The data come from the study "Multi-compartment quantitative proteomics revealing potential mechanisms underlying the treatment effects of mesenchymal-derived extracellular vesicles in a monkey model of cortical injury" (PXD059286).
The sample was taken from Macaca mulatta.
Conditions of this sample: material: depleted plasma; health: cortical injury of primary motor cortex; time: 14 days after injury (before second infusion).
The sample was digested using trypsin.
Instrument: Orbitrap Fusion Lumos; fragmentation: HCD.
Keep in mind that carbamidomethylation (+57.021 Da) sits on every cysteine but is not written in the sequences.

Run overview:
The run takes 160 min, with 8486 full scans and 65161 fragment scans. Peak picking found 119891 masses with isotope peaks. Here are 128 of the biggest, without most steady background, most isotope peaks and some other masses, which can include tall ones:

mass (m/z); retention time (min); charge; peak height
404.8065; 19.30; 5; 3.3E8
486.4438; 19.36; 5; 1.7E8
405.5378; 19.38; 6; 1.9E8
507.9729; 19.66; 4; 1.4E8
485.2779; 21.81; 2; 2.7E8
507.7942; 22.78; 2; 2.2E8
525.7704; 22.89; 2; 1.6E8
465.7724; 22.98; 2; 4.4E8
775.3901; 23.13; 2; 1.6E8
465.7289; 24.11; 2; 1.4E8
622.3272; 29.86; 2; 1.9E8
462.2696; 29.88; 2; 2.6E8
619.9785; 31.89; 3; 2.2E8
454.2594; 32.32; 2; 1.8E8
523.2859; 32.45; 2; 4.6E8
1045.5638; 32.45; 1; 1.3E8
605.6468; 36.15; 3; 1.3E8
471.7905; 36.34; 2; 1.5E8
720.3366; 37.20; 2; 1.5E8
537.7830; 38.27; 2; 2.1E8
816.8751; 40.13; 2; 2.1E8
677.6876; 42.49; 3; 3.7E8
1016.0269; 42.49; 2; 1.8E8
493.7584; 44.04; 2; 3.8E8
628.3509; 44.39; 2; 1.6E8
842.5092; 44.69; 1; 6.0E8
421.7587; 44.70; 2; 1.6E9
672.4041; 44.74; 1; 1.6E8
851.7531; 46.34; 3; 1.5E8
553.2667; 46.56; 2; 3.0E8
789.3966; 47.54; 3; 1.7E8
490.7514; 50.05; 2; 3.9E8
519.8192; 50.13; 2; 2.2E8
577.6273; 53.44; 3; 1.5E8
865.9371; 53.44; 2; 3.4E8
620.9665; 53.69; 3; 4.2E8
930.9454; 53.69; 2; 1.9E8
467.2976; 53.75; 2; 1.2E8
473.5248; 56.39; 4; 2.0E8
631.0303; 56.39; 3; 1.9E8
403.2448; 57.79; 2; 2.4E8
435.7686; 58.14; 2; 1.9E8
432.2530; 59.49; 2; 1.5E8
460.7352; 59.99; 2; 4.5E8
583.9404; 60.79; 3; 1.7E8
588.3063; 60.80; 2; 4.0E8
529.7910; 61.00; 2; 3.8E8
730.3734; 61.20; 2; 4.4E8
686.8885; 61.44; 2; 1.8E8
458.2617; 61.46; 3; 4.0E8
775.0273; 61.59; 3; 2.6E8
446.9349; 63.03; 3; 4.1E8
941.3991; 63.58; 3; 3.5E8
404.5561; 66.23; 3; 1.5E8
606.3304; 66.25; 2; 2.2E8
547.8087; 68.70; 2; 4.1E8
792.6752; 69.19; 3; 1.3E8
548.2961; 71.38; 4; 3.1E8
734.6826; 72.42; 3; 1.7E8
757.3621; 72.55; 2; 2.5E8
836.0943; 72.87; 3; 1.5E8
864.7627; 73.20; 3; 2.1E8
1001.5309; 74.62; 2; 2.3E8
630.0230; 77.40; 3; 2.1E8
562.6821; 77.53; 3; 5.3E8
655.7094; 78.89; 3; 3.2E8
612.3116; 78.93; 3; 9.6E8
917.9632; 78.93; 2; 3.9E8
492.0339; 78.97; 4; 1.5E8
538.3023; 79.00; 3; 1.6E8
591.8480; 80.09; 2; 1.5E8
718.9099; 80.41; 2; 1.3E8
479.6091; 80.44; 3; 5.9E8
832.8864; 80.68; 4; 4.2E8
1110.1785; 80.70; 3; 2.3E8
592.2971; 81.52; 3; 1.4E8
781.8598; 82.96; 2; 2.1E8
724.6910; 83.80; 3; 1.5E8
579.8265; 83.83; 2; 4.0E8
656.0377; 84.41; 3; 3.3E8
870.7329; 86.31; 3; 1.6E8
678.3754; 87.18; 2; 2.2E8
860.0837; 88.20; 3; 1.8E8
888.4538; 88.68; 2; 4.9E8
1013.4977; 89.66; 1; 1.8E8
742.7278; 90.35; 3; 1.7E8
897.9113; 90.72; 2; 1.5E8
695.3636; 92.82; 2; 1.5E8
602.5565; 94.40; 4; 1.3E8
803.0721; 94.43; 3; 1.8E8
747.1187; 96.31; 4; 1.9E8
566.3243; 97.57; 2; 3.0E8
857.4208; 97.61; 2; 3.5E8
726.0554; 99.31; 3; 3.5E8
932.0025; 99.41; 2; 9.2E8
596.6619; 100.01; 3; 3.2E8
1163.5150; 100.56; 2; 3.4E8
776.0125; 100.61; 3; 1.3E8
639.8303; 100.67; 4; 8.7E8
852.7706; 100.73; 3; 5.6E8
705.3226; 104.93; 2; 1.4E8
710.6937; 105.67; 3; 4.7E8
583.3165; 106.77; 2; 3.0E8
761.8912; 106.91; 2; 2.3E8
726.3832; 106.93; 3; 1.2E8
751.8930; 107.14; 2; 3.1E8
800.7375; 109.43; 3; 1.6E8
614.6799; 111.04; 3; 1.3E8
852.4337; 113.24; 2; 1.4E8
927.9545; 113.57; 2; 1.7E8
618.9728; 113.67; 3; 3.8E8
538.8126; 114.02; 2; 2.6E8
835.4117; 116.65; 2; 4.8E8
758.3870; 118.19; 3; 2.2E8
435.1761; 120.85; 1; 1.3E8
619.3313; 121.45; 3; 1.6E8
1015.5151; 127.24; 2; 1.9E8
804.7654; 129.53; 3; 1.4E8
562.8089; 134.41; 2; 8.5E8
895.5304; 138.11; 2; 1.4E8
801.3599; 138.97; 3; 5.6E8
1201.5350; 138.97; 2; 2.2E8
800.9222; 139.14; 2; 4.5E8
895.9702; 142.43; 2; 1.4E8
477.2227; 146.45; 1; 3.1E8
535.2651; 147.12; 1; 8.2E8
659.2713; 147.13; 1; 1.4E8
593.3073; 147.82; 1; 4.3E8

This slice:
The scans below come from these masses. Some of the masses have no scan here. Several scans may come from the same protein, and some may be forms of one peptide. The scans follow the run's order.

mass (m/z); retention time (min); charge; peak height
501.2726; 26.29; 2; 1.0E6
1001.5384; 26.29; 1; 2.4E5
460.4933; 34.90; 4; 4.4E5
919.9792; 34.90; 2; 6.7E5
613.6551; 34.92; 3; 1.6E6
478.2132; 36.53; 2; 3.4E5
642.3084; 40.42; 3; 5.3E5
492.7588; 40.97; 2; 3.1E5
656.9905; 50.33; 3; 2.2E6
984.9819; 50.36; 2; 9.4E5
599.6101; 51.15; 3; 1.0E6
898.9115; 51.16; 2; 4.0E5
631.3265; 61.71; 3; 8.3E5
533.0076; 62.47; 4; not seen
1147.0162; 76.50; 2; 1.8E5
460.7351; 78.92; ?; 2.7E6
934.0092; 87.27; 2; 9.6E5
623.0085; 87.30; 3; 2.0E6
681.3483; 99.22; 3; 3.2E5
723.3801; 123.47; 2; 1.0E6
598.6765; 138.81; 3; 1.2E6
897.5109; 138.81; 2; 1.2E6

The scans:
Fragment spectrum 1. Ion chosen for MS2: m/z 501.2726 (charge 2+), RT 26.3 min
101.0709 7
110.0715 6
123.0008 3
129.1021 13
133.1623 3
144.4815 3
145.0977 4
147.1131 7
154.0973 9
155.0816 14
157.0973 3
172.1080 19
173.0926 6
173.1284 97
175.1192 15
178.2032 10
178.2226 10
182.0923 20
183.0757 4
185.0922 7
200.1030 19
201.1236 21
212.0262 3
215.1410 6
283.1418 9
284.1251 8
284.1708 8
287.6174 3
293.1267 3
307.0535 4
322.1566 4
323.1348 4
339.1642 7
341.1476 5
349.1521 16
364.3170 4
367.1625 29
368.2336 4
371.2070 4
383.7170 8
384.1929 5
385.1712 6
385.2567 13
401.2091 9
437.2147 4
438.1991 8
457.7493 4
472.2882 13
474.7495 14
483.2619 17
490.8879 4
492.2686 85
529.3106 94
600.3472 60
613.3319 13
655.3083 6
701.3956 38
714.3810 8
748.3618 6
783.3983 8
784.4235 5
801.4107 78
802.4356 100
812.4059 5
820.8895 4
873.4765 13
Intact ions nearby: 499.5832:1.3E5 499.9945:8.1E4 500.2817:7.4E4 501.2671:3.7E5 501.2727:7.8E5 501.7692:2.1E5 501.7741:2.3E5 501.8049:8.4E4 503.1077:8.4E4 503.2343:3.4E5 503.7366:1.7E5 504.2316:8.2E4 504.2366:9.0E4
Leading candidate: QATTAGSPLR, 99%
Identified fragments: 101.07 a1, 145.10 int. AT-CO, 155.08 int. AT-H2O, 157.10 int. SP-CO, 172.11 a2, 173.09 int. AT, 175.12 y1, 182.09 b2-H2O, 183.08 b2-NH3, 185.09 int. SP, 200.10 b2, 283.14 b3-H2O, 284.13 b3-NH3, 368.23 y3-NH3, 385.17 b4-NH3, 385.26 y3, 472.29 y4, 492.27 parent-H2O++, 529.31 y5, 600.35 y6, 701.40 y7, 802.44 y8, 873.48 y9

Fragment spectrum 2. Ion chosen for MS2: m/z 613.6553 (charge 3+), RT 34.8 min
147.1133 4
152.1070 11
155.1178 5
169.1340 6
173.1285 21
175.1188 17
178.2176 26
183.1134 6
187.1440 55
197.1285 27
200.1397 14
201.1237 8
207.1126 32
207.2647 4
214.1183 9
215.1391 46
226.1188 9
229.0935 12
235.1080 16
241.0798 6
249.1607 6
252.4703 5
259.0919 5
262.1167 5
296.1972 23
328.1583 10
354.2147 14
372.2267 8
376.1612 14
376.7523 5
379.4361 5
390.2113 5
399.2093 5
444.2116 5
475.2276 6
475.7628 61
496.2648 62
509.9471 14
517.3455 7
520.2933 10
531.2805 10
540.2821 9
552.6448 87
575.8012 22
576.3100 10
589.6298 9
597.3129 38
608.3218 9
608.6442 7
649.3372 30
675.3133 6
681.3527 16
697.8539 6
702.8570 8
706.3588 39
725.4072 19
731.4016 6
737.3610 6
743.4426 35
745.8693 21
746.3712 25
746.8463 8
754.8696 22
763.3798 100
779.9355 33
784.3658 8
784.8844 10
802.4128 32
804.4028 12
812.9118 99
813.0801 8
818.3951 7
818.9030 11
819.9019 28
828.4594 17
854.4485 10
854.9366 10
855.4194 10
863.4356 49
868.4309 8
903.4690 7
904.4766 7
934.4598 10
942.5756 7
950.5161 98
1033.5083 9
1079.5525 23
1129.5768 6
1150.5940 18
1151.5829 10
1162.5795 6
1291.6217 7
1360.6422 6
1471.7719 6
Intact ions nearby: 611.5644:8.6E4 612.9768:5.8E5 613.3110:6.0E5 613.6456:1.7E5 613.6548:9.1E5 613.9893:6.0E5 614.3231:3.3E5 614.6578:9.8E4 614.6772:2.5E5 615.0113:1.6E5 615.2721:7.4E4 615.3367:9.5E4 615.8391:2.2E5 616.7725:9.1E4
Leading candidate: LTVNNFAEPQKTPSHR, 99%
Identified fragments: 173.13 int. TV-CO, 175.12 y1, 183.11 int. TV-H2O, 187.14 a2, 197.13 b2-H2O, 201.12 int. TV, 214.12 int. VN, 215.14 b2, 226.12 int. PQ, 229.09 int. NN, 262.12 int. NF, 296.20 b3-H2O, 354.21 int. PQK, 376.16 int. NNF, 399.21 y3, 475.23 int. VNNF, 475.76 y8++, 496.26 y4, 531.28 y9-H2O++, 540.28 y9++, 575.80 y10++, 597.31 y5, 649.34 y11++, 706.36 y12++, 725.41 y6, 754.87 y13-NH3++, 763.38 y13++, 804.40 y14-NH3++, 812.91 y14++, 863.44 y15++, 950.52 y8, 1079.55 y9, 1150.59 y10

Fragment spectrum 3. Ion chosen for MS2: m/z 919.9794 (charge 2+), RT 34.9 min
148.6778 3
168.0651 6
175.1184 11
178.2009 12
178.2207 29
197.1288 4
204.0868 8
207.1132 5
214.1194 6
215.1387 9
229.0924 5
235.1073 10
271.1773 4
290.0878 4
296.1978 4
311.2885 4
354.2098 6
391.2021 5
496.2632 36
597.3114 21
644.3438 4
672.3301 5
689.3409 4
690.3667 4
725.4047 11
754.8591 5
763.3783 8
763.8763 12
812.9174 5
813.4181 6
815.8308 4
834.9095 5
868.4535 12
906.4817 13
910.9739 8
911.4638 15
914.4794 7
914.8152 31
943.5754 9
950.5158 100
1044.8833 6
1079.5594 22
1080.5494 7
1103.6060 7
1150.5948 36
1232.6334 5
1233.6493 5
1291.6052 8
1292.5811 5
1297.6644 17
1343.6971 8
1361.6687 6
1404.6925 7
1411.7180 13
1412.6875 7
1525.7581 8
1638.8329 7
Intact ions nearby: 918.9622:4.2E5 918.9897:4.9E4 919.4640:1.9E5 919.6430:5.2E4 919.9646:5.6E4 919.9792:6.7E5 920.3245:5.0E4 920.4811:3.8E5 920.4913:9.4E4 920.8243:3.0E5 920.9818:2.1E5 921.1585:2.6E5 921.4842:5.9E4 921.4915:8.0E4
The same neutral mass as scan 2, in a different charge state and at about the same time. The peaks in common include that scan's y4, y5, y6, y8, y9, y10, y13++ and y14++.
Leading candidate: LTVNNFAEPQKTPSHR, 99%
Identified fragments: 175.12 y1, 197.13 b2-H2O, 214.12 int. VN, 215.14 b2, 229.09 int. NN, 296.20 b3-H2O, 496.26 y4, 597.31 y5, 672.33 b6-NH3, 725.40 y6, 754.86 y13-NH3++, 763.38 y13++, 763.88 y13++ M+1, 812.92 y14++, 813.42 y14++ M+1, 910.97 parent-H2O++, 911.46 parent-NH3++, 950.52 y8, 1079.56 y9, 1150.59 y10, 1297.66 y11, 1343.70 b12, 1411.72 y12, 1525.76 y13

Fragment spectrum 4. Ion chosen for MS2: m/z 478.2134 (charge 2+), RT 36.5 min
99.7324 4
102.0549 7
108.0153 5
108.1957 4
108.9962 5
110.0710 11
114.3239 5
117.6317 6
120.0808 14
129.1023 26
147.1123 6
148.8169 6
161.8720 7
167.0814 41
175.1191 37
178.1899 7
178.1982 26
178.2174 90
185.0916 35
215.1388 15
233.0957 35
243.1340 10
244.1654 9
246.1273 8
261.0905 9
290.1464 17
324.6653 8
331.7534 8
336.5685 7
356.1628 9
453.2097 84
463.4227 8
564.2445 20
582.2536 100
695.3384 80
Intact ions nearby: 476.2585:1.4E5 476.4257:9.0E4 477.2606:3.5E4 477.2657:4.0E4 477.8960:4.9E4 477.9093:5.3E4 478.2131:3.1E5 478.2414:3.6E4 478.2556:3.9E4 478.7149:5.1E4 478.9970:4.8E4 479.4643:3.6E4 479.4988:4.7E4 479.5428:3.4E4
Leading candidate: EMLEYDR, 99%
Identified fragments: 102.05 a1, 175.12 y1, 215.14 int. LE-CO, 233.10 a2, 243.13 int. LE, 261.09 b2, 290.15 y2, 356.16 b3-H2O, 453.21 y3, 564.24 y4-H2O, 582.25 y4, 695.34 y5

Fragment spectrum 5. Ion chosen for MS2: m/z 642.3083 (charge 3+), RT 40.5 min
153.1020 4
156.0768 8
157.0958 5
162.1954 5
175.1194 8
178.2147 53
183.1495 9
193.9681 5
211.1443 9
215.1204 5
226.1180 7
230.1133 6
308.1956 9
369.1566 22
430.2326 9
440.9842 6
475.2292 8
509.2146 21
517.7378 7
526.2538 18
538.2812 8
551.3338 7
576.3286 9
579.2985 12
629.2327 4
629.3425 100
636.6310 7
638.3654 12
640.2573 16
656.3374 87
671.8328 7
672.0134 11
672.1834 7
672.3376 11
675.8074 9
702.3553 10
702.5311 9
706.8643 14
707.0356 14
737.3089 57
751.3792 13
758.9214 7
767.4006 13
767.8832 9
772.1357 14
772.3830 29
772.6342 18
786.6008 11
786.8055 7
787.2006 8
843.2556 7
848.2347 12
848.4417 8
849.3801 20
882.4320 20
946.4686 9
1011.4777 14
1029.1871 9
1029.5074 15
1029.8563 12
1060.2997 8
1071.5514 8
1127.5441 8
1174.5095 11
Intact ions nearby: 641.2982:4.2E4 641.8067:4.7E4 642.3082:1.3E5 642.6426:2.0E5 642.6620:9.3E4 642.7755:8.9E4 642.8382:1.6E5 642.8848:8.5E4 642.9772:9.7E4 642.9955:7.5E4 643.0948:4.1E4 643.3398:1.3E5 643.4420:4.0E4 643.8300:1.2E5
Leading candidate: KVMYTQYEDESFTKR, 90%
Identified fragments: 175.12 y1, 211.14 b2-NH3, 551.33 y4, 636.63 parent-NH3+++, 638.37 y5, 751.38 b6, 767.40 y6, 849.38 y13++, 882.43 y7, 1011.48 y8

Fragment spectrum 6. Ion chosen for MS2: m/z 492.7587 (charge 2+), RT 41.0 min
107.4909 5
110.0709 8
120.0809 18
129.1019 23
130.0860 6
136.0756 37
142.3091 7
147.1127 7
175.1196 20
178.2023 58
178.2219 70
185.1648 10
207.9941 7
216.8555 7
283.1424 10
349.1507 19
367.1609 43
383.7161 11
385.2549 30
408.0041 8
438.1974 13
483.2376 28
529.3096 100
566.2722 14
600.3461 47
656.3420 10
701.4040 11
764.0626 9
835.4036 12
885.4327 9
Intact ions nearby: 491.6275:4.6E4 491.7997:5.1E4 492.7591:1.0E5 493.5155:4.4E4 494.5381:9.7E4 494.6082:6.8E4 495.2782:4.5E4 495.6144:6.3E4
Compared with scan 1, this peptide measures about 17.03 Da lighter. The peaks in common include that scan's y1, y3, y5, y6 and y7.
Leading candidate: [Gln->pyro-Glu]-QATTAGSPLR, 99%
Identified fragments: 175.12 y1, 367.16 b4-H2O, 385.25 y3, 438.20 b5-H2O, 529.31 y5, 600.35 y6, 701.40 y7

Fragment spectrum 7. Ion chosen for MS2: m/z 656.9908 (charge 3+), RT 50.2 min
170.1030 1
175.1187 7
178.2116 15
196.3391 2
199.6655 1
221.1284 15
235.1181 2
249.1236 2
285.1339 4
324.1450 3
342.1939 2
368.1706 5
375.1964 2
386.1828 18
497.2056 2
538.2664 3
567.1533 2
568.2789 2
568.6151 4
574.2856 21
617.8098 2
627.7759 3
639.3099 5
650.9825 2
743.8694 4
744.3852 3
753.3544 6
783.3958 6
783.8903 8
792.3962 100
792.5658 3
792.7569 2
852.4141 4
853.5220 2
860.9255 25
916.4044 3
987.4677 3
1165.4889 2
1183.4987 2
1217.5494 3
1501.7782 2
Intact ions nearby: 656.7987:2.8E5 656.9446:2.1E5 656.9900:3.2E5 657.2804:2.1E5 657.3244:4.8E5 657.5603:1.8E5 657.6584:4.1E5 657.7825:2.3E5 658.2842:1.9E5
Leading candidate: TFHPLRTEAYNTFSER, 99%
Identified fragments: 175.12 y1, 221.13 a2, 235.12 int. HP, 249.12 b2, 285.13 int. FH, 368.17 b3-H2O, 386.18 b3, 538.27 y4, 574.29 y14+++, 639.31 y5, 650.98 parent-H2O+++, 743.87 y12++, 753.35 y6, 783.40 y13-H2O++, 783.89 y13-NH3++, 792.40 y13++, 852.41 y14-NH3++, 860.93 y14++, 1217.55 y10

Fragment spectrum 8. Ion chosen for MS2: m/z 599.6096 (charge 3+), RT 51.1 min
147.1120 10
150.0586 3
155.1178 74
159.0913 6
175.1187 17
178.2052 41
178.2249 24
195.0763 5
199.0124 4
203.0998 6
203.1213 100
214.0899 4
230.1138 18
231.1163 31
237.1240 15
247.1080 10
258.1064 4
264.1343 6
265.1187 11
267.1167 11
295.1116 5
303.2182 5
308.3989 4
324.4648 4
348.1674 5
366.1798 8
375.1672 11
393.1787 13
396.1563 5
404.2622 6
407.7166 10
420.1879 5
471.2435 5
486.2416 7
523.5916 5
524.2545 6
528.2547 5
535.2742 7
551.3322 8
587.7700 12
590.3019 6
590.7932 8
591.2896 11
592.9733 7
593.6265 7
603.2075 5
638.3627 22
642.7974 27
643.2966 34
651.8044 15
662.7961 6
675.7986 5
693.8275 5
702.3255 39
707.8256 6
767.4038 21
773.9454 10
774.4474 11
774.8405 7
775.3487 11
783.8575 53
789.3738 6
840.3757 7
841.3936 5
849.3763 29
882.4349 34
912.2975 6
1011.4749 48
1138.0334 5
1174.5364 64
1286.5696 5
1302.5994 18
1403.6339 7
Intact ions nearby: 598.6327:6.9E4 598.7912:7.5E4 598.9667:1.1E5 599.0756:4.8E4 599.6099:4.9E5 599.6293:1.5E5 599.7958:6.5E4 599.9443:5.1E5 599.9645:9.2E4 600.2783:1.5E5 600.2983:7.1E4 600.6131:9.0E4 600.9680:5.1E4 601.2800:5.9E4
Against scan 5, the neutral mass is about 128.10 Da lighter. Shared peaks include that scan's y1, y4, y5, y6, y7, y8 and y13++.
Leading candidate: VMYTQYEDESFTKR, 99%
Identified fragments: 175.12 y1, 203.12 a2, 230.11 int. TQ, 231.12 b2, 237.12 int. YT-CO, 247.11 int. YT-H2O, 265.12 int. YT, 267.12 int. MY-CO, 295.11 int. MY, 303.22 y2, 366.18 a3, 375.17 int. YTQ-H2O, 393.18 int. YTQ, 396.16 int. MYT, 404.26 y3, 551.33 y4, 587.77 y9++, 638.36 y5, 642.80 y10-H2O++, 643.30 y10-NH3++, 651.80 y10++, 702.33 y11++, 767.40 y6, 775.35 y12-NH3++, 783.86 y12++, 840.38 y13-H2O++, 849.38 y13++, 882.43 y7, 1011.47 y8, 1174.54 y9, 1302.60 y10, 1403.63 y11

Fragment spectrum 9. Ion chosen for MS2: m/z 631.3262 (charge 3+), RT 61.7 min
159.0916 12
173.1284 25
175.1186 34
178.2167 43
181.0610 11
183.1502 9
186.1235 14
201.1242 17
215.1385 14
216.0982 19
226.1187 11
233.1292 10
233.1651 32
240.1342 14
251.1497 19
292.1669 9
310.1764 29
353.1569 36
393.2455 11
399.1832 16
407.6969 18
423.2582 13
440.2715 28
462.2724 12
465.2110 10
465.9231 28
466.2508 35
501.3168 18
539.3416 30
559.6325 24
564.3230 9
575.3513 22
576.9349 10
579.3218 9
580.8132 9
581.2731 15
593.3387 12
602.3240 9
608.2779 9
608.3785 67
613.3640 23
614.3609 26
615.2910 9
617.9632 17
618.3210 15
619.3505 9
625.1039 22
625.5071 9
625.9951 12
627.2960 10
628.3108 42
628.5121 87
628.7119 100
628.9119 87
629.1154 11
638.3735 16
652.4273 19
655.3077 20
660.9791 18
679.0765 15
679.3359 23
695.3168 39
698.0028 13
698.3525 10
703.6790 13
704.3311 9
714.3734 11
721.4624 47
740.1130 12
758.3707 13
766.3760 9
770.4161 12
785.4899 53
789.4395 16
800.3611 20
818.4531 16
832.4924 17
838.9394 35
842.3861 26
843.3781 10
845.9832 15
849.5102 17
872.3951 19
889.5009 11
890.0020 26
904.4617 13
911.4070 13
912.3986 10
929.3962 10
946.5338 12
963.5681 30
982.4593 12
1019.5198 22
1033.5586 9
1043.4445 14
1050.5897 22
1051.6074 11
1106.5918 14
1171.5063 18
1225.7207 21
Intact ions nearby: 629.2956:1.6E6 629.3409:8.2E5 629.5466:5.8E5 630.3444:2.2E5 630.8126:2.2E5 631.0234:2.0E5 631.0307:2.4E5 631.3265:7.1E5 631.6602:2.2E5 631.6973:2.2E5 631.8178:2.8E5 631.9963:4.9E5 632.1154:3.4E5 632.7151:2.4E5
Leading candidate: SQHLDNFSNQIGKLYK, 99%
Identified fragments: 216.10 b2, 292.17 y2-H2O, 310.18 y2, 353.16 b3, 423.26 y3, 462.27 int. GKLY, 465.21 b8++, 559.63 y14+++, 581.27 b5, 608.38 y5, 695.32 b6, 721.46 y6, 770.42 y13++, 832.49 y7-NH3, 838.94 y14++, 842.39 b7, 849.51 y7, 911.41 b8-H2O, 912.40 b8-NH3, 929.40 b8, 946.53 y8-NH3, 963.57 y8, 1033.56 y9-NH3, 1043.44 b9, 1050.59 y9, 1171.51 b10

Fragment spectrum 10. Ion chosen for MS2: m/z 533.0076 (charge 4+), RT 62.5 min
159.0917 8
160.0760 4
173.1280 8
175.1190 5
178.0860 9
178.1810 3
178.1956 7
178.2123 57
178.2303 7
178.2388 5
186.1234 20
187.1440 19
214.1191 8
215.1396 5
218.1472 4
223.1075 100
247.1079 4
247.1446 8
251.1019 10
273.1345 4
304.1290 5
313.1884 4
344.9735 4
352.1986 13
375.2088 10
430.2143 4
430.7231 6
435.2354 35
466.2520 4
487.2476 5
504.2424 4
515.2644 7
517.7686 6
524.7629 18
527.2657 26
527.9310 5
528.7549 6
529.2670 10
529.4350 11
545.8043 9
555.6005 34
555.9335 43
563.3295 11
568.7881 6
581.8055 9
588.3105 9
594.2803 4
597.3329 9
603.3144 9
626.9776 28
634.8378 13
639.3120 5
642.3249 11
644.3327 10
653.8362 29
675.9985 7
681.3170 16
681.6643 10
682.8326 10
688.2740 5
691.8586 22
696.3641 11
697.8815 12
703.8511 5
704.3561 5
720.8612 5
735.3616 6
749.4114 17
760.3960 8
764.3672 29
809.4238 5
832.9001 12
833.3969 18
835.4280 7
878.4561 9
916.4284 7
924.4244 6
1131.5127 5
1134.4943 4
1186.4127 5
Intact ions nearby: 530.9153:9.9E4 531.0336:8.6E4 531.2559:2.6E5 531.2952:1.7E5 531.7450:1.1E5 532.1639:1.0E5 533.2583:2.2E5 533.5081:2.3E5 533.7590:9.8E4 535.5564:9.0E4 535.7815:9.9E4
Leading candidate: SYTIHYSDQGVEWKPYR, 99%
Identified fragments: 159.09 immonium W, 175.12 y1, 223.11 a2, 251.10 b2, 352.20 int. TIH, 375.21 y5++, 430.72 y6-H2O++, 435.24 y3, 515.26 int. YTIH, 517.77 y8++, 528.75 parent-NH3++++, 555.60 y13+++, 555.93 y13+++ M+1, 563.33 y4, 581.81 y9++, 626.98 y15+++, 639.31 y10++, 682.83 y11++, 749.41 y5, 764.37 y12++, 832.90 y13++, 833.40 y13++ M+1, 878.46 y6, 1134.49 b10-H2O

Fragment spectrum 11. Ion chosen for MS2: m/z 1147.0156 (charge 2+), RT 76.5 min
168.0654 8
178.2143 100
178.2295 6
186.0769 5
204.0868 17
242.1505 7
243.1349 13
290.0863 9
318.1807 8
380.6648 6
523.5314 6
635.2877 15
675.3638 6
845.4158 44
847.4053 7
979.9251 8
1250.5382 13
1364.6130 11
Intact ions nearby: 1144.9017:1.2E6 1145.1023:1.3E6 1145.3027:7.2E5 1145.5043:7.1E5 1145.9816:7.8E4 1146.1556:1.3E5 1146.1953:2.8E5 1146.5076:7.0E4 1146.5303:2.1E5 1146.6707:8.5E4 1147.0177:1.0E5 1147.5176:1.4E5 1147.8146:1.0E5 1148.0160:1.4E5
Leading candidate: LELQGCEVNGCSTPLGMENGK, 90%
Identified fragments: 243.13 b2, 318.18 y3, 635.29 y6, 845.42 y8, 1250.54 y12, 1364.61 y13

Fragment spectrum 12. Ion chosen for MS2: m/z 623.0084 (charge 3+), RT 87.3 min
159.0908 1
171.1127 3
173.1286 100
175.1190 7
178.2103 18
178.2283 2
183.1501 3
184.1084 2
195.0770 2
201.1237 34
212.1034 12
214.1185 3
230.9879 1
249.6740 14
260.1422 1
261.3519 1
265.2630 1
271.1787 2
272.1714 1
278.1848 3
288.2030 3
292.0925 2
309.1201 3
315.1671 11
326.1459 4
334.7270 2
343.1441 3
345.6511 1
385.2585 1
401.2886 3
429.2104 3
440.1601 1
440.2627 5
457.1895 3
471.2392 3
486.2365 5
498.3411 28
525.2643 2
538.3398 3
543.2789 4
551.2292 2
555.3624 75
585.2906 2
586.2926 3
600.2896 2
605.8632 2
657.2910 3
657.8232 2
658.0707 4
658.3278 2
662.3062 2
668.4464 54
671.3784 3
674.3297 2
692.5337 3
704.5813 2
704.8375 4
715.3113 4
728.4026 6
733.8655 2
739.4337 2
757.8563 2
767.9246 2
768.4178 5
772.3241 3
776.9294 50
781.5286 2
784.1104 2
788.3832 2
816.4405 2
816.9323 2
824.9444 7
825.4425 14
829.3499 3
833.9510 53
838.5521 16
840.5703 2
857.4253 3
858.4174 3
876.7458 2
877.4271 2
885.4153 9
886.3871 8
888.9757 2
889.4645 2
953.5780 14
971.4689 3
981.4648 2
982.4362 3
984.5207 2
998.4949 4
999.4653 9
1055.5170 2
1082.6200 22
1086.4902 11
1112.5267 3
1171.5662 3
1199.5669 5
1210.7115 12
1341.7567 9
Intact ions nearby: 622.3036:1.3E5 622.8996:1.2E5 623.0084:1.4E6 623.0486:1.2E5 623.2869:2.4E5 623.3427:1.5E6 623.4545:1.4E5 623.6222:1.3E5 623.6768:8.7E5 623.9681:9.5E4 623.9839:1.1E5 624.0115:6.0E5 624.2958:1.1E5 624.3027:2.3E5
Leading candidate: TVNPNMKEDGILGPIIR, 99%
Identified fragments: 171.11 int. GI, 173.13 a2, 175.12 y1, 184.11 int. NP-CO, 201.12 b2, 212.10 int. NP, 214.12 int. VN, 249.67 y4++, 260.14 int. MK, 271.18 y2-NH3, 278.18 y5++, 288.20 y2, 315.17 b3, 326.15 int. NPN, 334.73 y6++, 343.14 int. PNM, 401.29 y3, 457.19 int. NPNM, 471.24 int. PNMK, 498.34 y4, 538.34 y5-NH3, 555.36 y5, 600.29 b11++, 605.86 y11++, 668.45 y6, 671.38 y12++, 715.31 int. PNMKED, 728.40 y13++, 733.87 b14++, 767.92 y14-H2O++, 768.42 y14-NH3++, 776.93 y14++, 781.53 y7, 824.94 y15-H2O++, 825.44 y15-NH3++, 833.95 y15++, 838.55 y8, 953.58 y9, 1082.62 y10, 1086.49 b10, 1199.57 b11, 1210.71 y11, 1341.76 y12

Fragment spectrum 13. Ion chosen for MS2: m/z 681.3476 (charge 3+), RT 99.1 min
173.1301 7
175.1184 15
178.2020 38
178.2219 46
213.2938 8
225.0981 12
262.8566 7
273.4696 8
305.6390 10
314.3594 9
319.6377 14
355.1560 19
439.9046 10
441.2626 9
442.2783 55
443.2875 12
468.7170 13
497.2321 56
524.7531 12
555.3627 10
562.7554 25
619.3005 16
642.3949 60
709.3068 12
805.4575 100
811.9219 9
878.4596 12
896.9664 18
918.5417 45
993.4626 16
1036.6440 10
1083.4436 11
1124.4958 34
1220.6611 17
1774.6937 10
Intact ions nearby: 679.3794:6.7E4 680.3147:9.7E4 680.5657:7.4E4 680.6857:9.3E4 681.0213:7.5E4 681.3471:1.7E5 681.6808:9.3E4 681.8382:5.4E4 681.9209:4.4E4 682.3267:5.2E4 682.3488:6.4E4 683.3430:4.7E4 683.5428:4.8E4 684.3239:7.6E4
Leading candidate: SHEFHAINGMIYSLPGLR, 99%
Identified fragments: 175.12 y1, 225.10 b2, 319.64 b5++, 355.16 b6++, 442.28 y4, 468.72 b8++, 497.23 b9++, 555.36 y5, 562.76 b10++, 619.30 b11++, 642.39 y6, 709.31 b6, 805.46 y7, 918.54 y8, 993.46 b9, 1124.50 b10, 1220.66 y11

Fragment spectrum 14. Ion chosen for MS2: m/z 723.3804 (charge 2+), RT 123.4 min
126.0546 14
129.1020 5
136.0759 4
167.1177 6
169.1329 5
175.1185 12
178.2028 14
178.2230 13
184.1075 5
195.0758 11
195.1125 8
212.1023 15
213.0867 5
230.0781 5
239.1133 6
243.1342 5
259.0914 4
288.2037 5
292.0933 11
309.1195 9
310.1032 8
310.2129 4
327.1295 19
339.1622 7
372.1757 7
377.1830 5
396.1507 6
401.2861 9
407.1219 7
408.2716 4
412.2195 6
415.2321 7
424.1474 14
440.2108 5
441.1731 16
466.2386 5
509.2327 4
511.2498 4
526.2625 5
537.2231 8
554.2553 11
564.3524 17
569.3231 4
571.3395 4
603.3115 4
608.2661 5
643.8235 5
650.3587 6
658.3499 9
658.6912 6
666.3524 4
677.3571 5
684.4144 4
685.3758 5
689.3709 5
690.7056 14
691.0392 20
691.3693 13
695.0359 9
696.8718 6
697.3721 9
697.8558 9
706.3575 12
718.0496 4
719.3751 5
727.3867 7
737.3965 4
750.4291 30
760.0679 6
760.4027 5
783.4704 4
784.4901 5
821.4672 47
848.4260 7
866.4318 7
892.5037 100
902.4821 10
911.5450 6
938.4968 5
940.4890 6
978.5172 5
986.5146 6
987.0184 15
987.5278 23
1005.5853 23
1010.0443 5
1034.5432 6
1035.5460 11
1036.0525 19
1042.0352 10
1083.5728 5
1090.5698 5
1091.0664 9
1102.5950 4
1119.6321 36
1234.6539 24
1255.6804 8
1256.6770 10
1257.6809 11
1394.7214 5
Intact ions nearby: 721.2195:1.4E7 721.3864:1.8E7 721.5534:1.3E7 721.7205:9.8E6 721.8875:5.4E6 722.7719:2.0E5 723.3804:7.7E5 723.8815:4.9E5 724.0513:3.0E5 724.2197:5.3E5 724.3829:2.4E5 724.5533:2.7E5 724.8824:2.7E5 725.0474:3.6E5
Leading candidate: NPDNIAAWYLLR, 99%
Identified fragments: 136.08 immonium Y, 175.12 y1, 184.11 a2, 195.08 b2-NH3, 212.10 b2, 213.09 int. PD, 230.08 int. DN, 288.20 y2, 309.12 b3-H2O, 310.10 b3-NH3, 327.13 b3, 401.29 y3, 424.15 b4-NH3, 440.21 int. PDNI, 441.17 b4, 511.25 int. PDNIA, 526.26 a5, 537.22 b5-NH3, 554.26 b5, 564.35 y4, 608.27 b6-NH3, 666.35 y11++, 750.43 y5, 821.47 y6, 892.50 y7, 1005.59 y8, 1102.60 y9-NH3, 1119.63 y9, 1234.65 y10

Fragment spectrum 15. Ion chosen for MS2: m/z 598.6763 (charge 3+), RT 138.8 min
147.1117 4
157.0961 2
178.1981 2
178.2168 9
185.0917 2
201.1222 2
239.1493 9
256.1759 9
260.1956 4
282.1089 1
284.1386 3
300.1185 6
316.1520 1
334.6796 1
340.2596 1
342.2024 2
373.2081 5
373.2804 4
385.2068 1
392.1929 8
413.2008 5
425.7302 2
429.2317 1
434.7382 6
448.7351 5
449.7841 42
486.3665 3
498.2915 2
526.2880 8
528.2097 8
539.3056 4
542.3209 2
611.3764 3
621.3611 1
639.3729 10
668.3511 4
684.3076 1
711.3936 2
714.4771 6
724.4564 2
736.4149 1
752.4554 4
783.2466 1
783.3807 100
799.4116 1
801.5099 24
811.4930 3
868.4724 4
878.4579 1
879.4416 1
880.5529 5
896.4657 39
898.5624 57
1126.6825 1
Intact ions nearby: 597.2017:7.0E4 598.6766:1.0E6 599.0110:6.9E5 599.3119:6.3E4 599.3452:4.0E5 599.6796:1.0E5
Leading candidate: VRPWEDLPSDLLLLK, 99%
Identified fragments: 147.11 y1, 157.10 int. PS-CO, 185.09 int. PS, 239.15 b2-NH3, 256.18 b2, 260.20 y2, 282.11 int. PSD-H2O, 284.14 int. PW, 300.12 int. PSD, 316.15 int. SDL, 334.68 b5++, 340.26 int. LLL, 342.20 int. DLL, 373.28 y3, 392.19 b6++, 413.20 int. DLPS, 429.23 int. SDLL, 448.74 b7++, 449.78 y8++, 486.37 y4, 526.29 int. PSDLL, 528.21 int. PWED, 539.31 b4, 639.37 int. PSDLLL, 668.35 b5, 714.48 y6, 783.38 b6, 801.51 y7, 868.47 a7, 878.46 b7-H2O, 879.44 b7-NH3, 880.55 y8-H2O, 896.47 b7, 898.56 y8, 1126.68 y10

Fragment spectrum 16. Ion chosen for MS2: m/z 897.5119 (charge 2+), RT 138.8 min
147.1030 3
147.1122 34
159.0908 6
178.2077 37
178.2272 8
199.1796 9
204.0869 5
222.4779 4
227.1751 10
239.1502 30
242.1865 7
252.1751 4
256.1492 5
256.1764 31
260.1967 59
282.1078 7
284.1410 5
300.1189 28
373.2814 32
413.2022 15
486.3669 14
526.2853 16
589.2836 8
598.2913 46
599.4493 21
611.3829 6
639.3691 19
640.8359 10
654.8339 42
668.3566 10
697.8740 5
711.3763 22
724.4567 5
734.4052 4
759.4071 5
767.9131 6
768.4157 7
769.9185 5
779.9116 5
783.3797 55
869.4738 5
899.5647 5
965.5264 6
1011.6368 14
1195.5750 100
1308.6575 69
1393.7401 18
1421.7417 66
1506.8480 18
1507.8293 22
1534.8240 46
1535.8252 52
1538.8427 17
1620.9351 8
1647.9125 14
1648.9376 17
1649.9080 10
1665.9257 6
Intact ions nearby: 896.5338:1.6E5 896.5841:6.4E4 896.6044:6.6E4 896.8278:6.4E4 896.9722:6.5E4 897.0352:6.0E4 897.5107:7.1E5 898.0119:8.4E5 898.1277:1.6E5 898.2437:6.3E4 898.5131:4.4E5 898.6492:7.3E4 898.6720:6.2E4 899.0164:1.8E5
The same neutral mass as scan 15, in a different charge state and at about the same time. The peaks in common include scan 15's b2, b5, b6, y1, y2, y3 and y4.
Leading candidate: VRPWEDLPSDLLLLK, 99%
Identified fragments: 147.11 y1, 159.09 immonium W, 199.18 int. LL-CO, 227.18 int. LL, 239.15 b2-NH3, 242.19 y2-H2O, 256.18 b2, 260.20 y2, 282.11 int. PSD-H2O, 284.14 int. PW, 300.12 int. PSD, 373.28 y3, 413.20 int. DLPS, 486.37 y4, 526.29 int. PSDLL, 589.28 b10-H2O++, 598.29 b10++, 599.45 y5, 639.37 int. PSDLLL, 654.83 b11++, 668.36 b5, 711.38 b12++, 759.41 b13-NH3++, 767.91 b13++, 768.42 b13++ M+1, 769.92 y13++, 783.38 b6, 1011.64 y9, 1195.58 b10, 1308.66 b11, 1393.74 a12, 1421.74 b12, 1534.82 b13, 1535.83 b13 M+1, 1538.84 y13, 1647.91 b14

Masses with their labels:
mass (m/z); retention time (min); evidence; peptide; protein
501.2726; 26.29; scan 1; QATTAGSPLR; Coagulation factor V (G7MFA4)
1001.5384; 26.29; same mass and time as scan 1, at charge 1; QATTAGSPLR; Coagulation factor V (G7MFA4)
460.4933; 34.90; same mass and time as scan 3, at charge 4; LTVNNFAEPQKTPSHR; Coagulation factor V (G7MFA4)
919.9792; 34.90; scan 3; LTVNNFAEPQKTPSHR; Coagulation factor V (G7MFA4)
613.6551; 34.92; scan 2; LTVNNFAEPQKTPSHR; Coagulation factor V (G7MFA4)
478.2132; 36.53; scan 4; EMLEYDR; Coagulation factor V (G7MFA4)
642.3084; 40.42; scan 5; KVMYTQYEDESFTKR; Coagulation factor V (G7MFA4)
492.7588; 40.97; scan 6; [Gln->pyro-Glu]-QATTAGSPLR; Coagulation factor V (G7MFA4)
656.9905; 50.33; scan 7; TFHPLRTEAYNTFSER; Coagulation factor V (G7MFA4)
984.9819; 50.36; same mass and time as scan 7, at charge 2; TFHPLRTEAYNTFSER; Coagulation factor V (G7MFA4)
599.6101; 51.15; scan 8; VMYTQYEDESFTKR; Coagulation factor V (G7MFA4)
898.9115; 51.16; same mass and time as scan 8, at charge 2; VMYTQYEDESFTKR; Coagulation factor V (G7MFA4)
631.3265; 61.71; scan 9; SQHLDNFSNQIGKLYK; Coagulation factor V (G7MFA4)
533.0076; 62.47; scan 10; SYTIHYSDQGVEWKPYR; Coagulation factor V (G7MFA4)
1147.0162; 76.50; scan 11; LELQGCEVNGCSTPLGMENGK; Coagulation factor V (G7MFA4)
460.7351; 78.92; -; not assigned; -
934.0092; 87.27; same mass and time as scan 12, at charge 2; TVNPNMKEDGILGPIIR; Coagulation factor V (G7MFA4)
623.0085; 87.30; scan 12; TVNPNMKEDGILGPIIR; Coagulation factor V (G7MFA4)
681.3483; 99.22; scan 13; SHEFHAINGMIYSLPGLR; Coagulation factor V (G7MFA4)
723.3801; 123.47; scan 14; NPDNIAAWYLLR; Coagulation factor V (G7MFA4)
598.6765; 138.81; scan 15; VRPWEDLPSDLLLLK; Coagulation factor V (G7MFA4)
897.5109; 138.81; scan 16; VRPWEDLPSDLLLLK; Coagulation factor V (G7MFA4)

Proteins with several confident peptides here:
- Scans 1, 2, 3, 4, 5, 6, 7, 8, 9, 10, 11, 12, 13, 14, 15 and 16: 13 peptides of Coagulation factor V (EGK_01948, G7MFA4). These scans cover residues 377-424, 791-816, 909-923, 1035-1050, 1143-1149, 1533-1544, 1773-1790, 2027-2047 and 2123-2139 of its 2195 residues.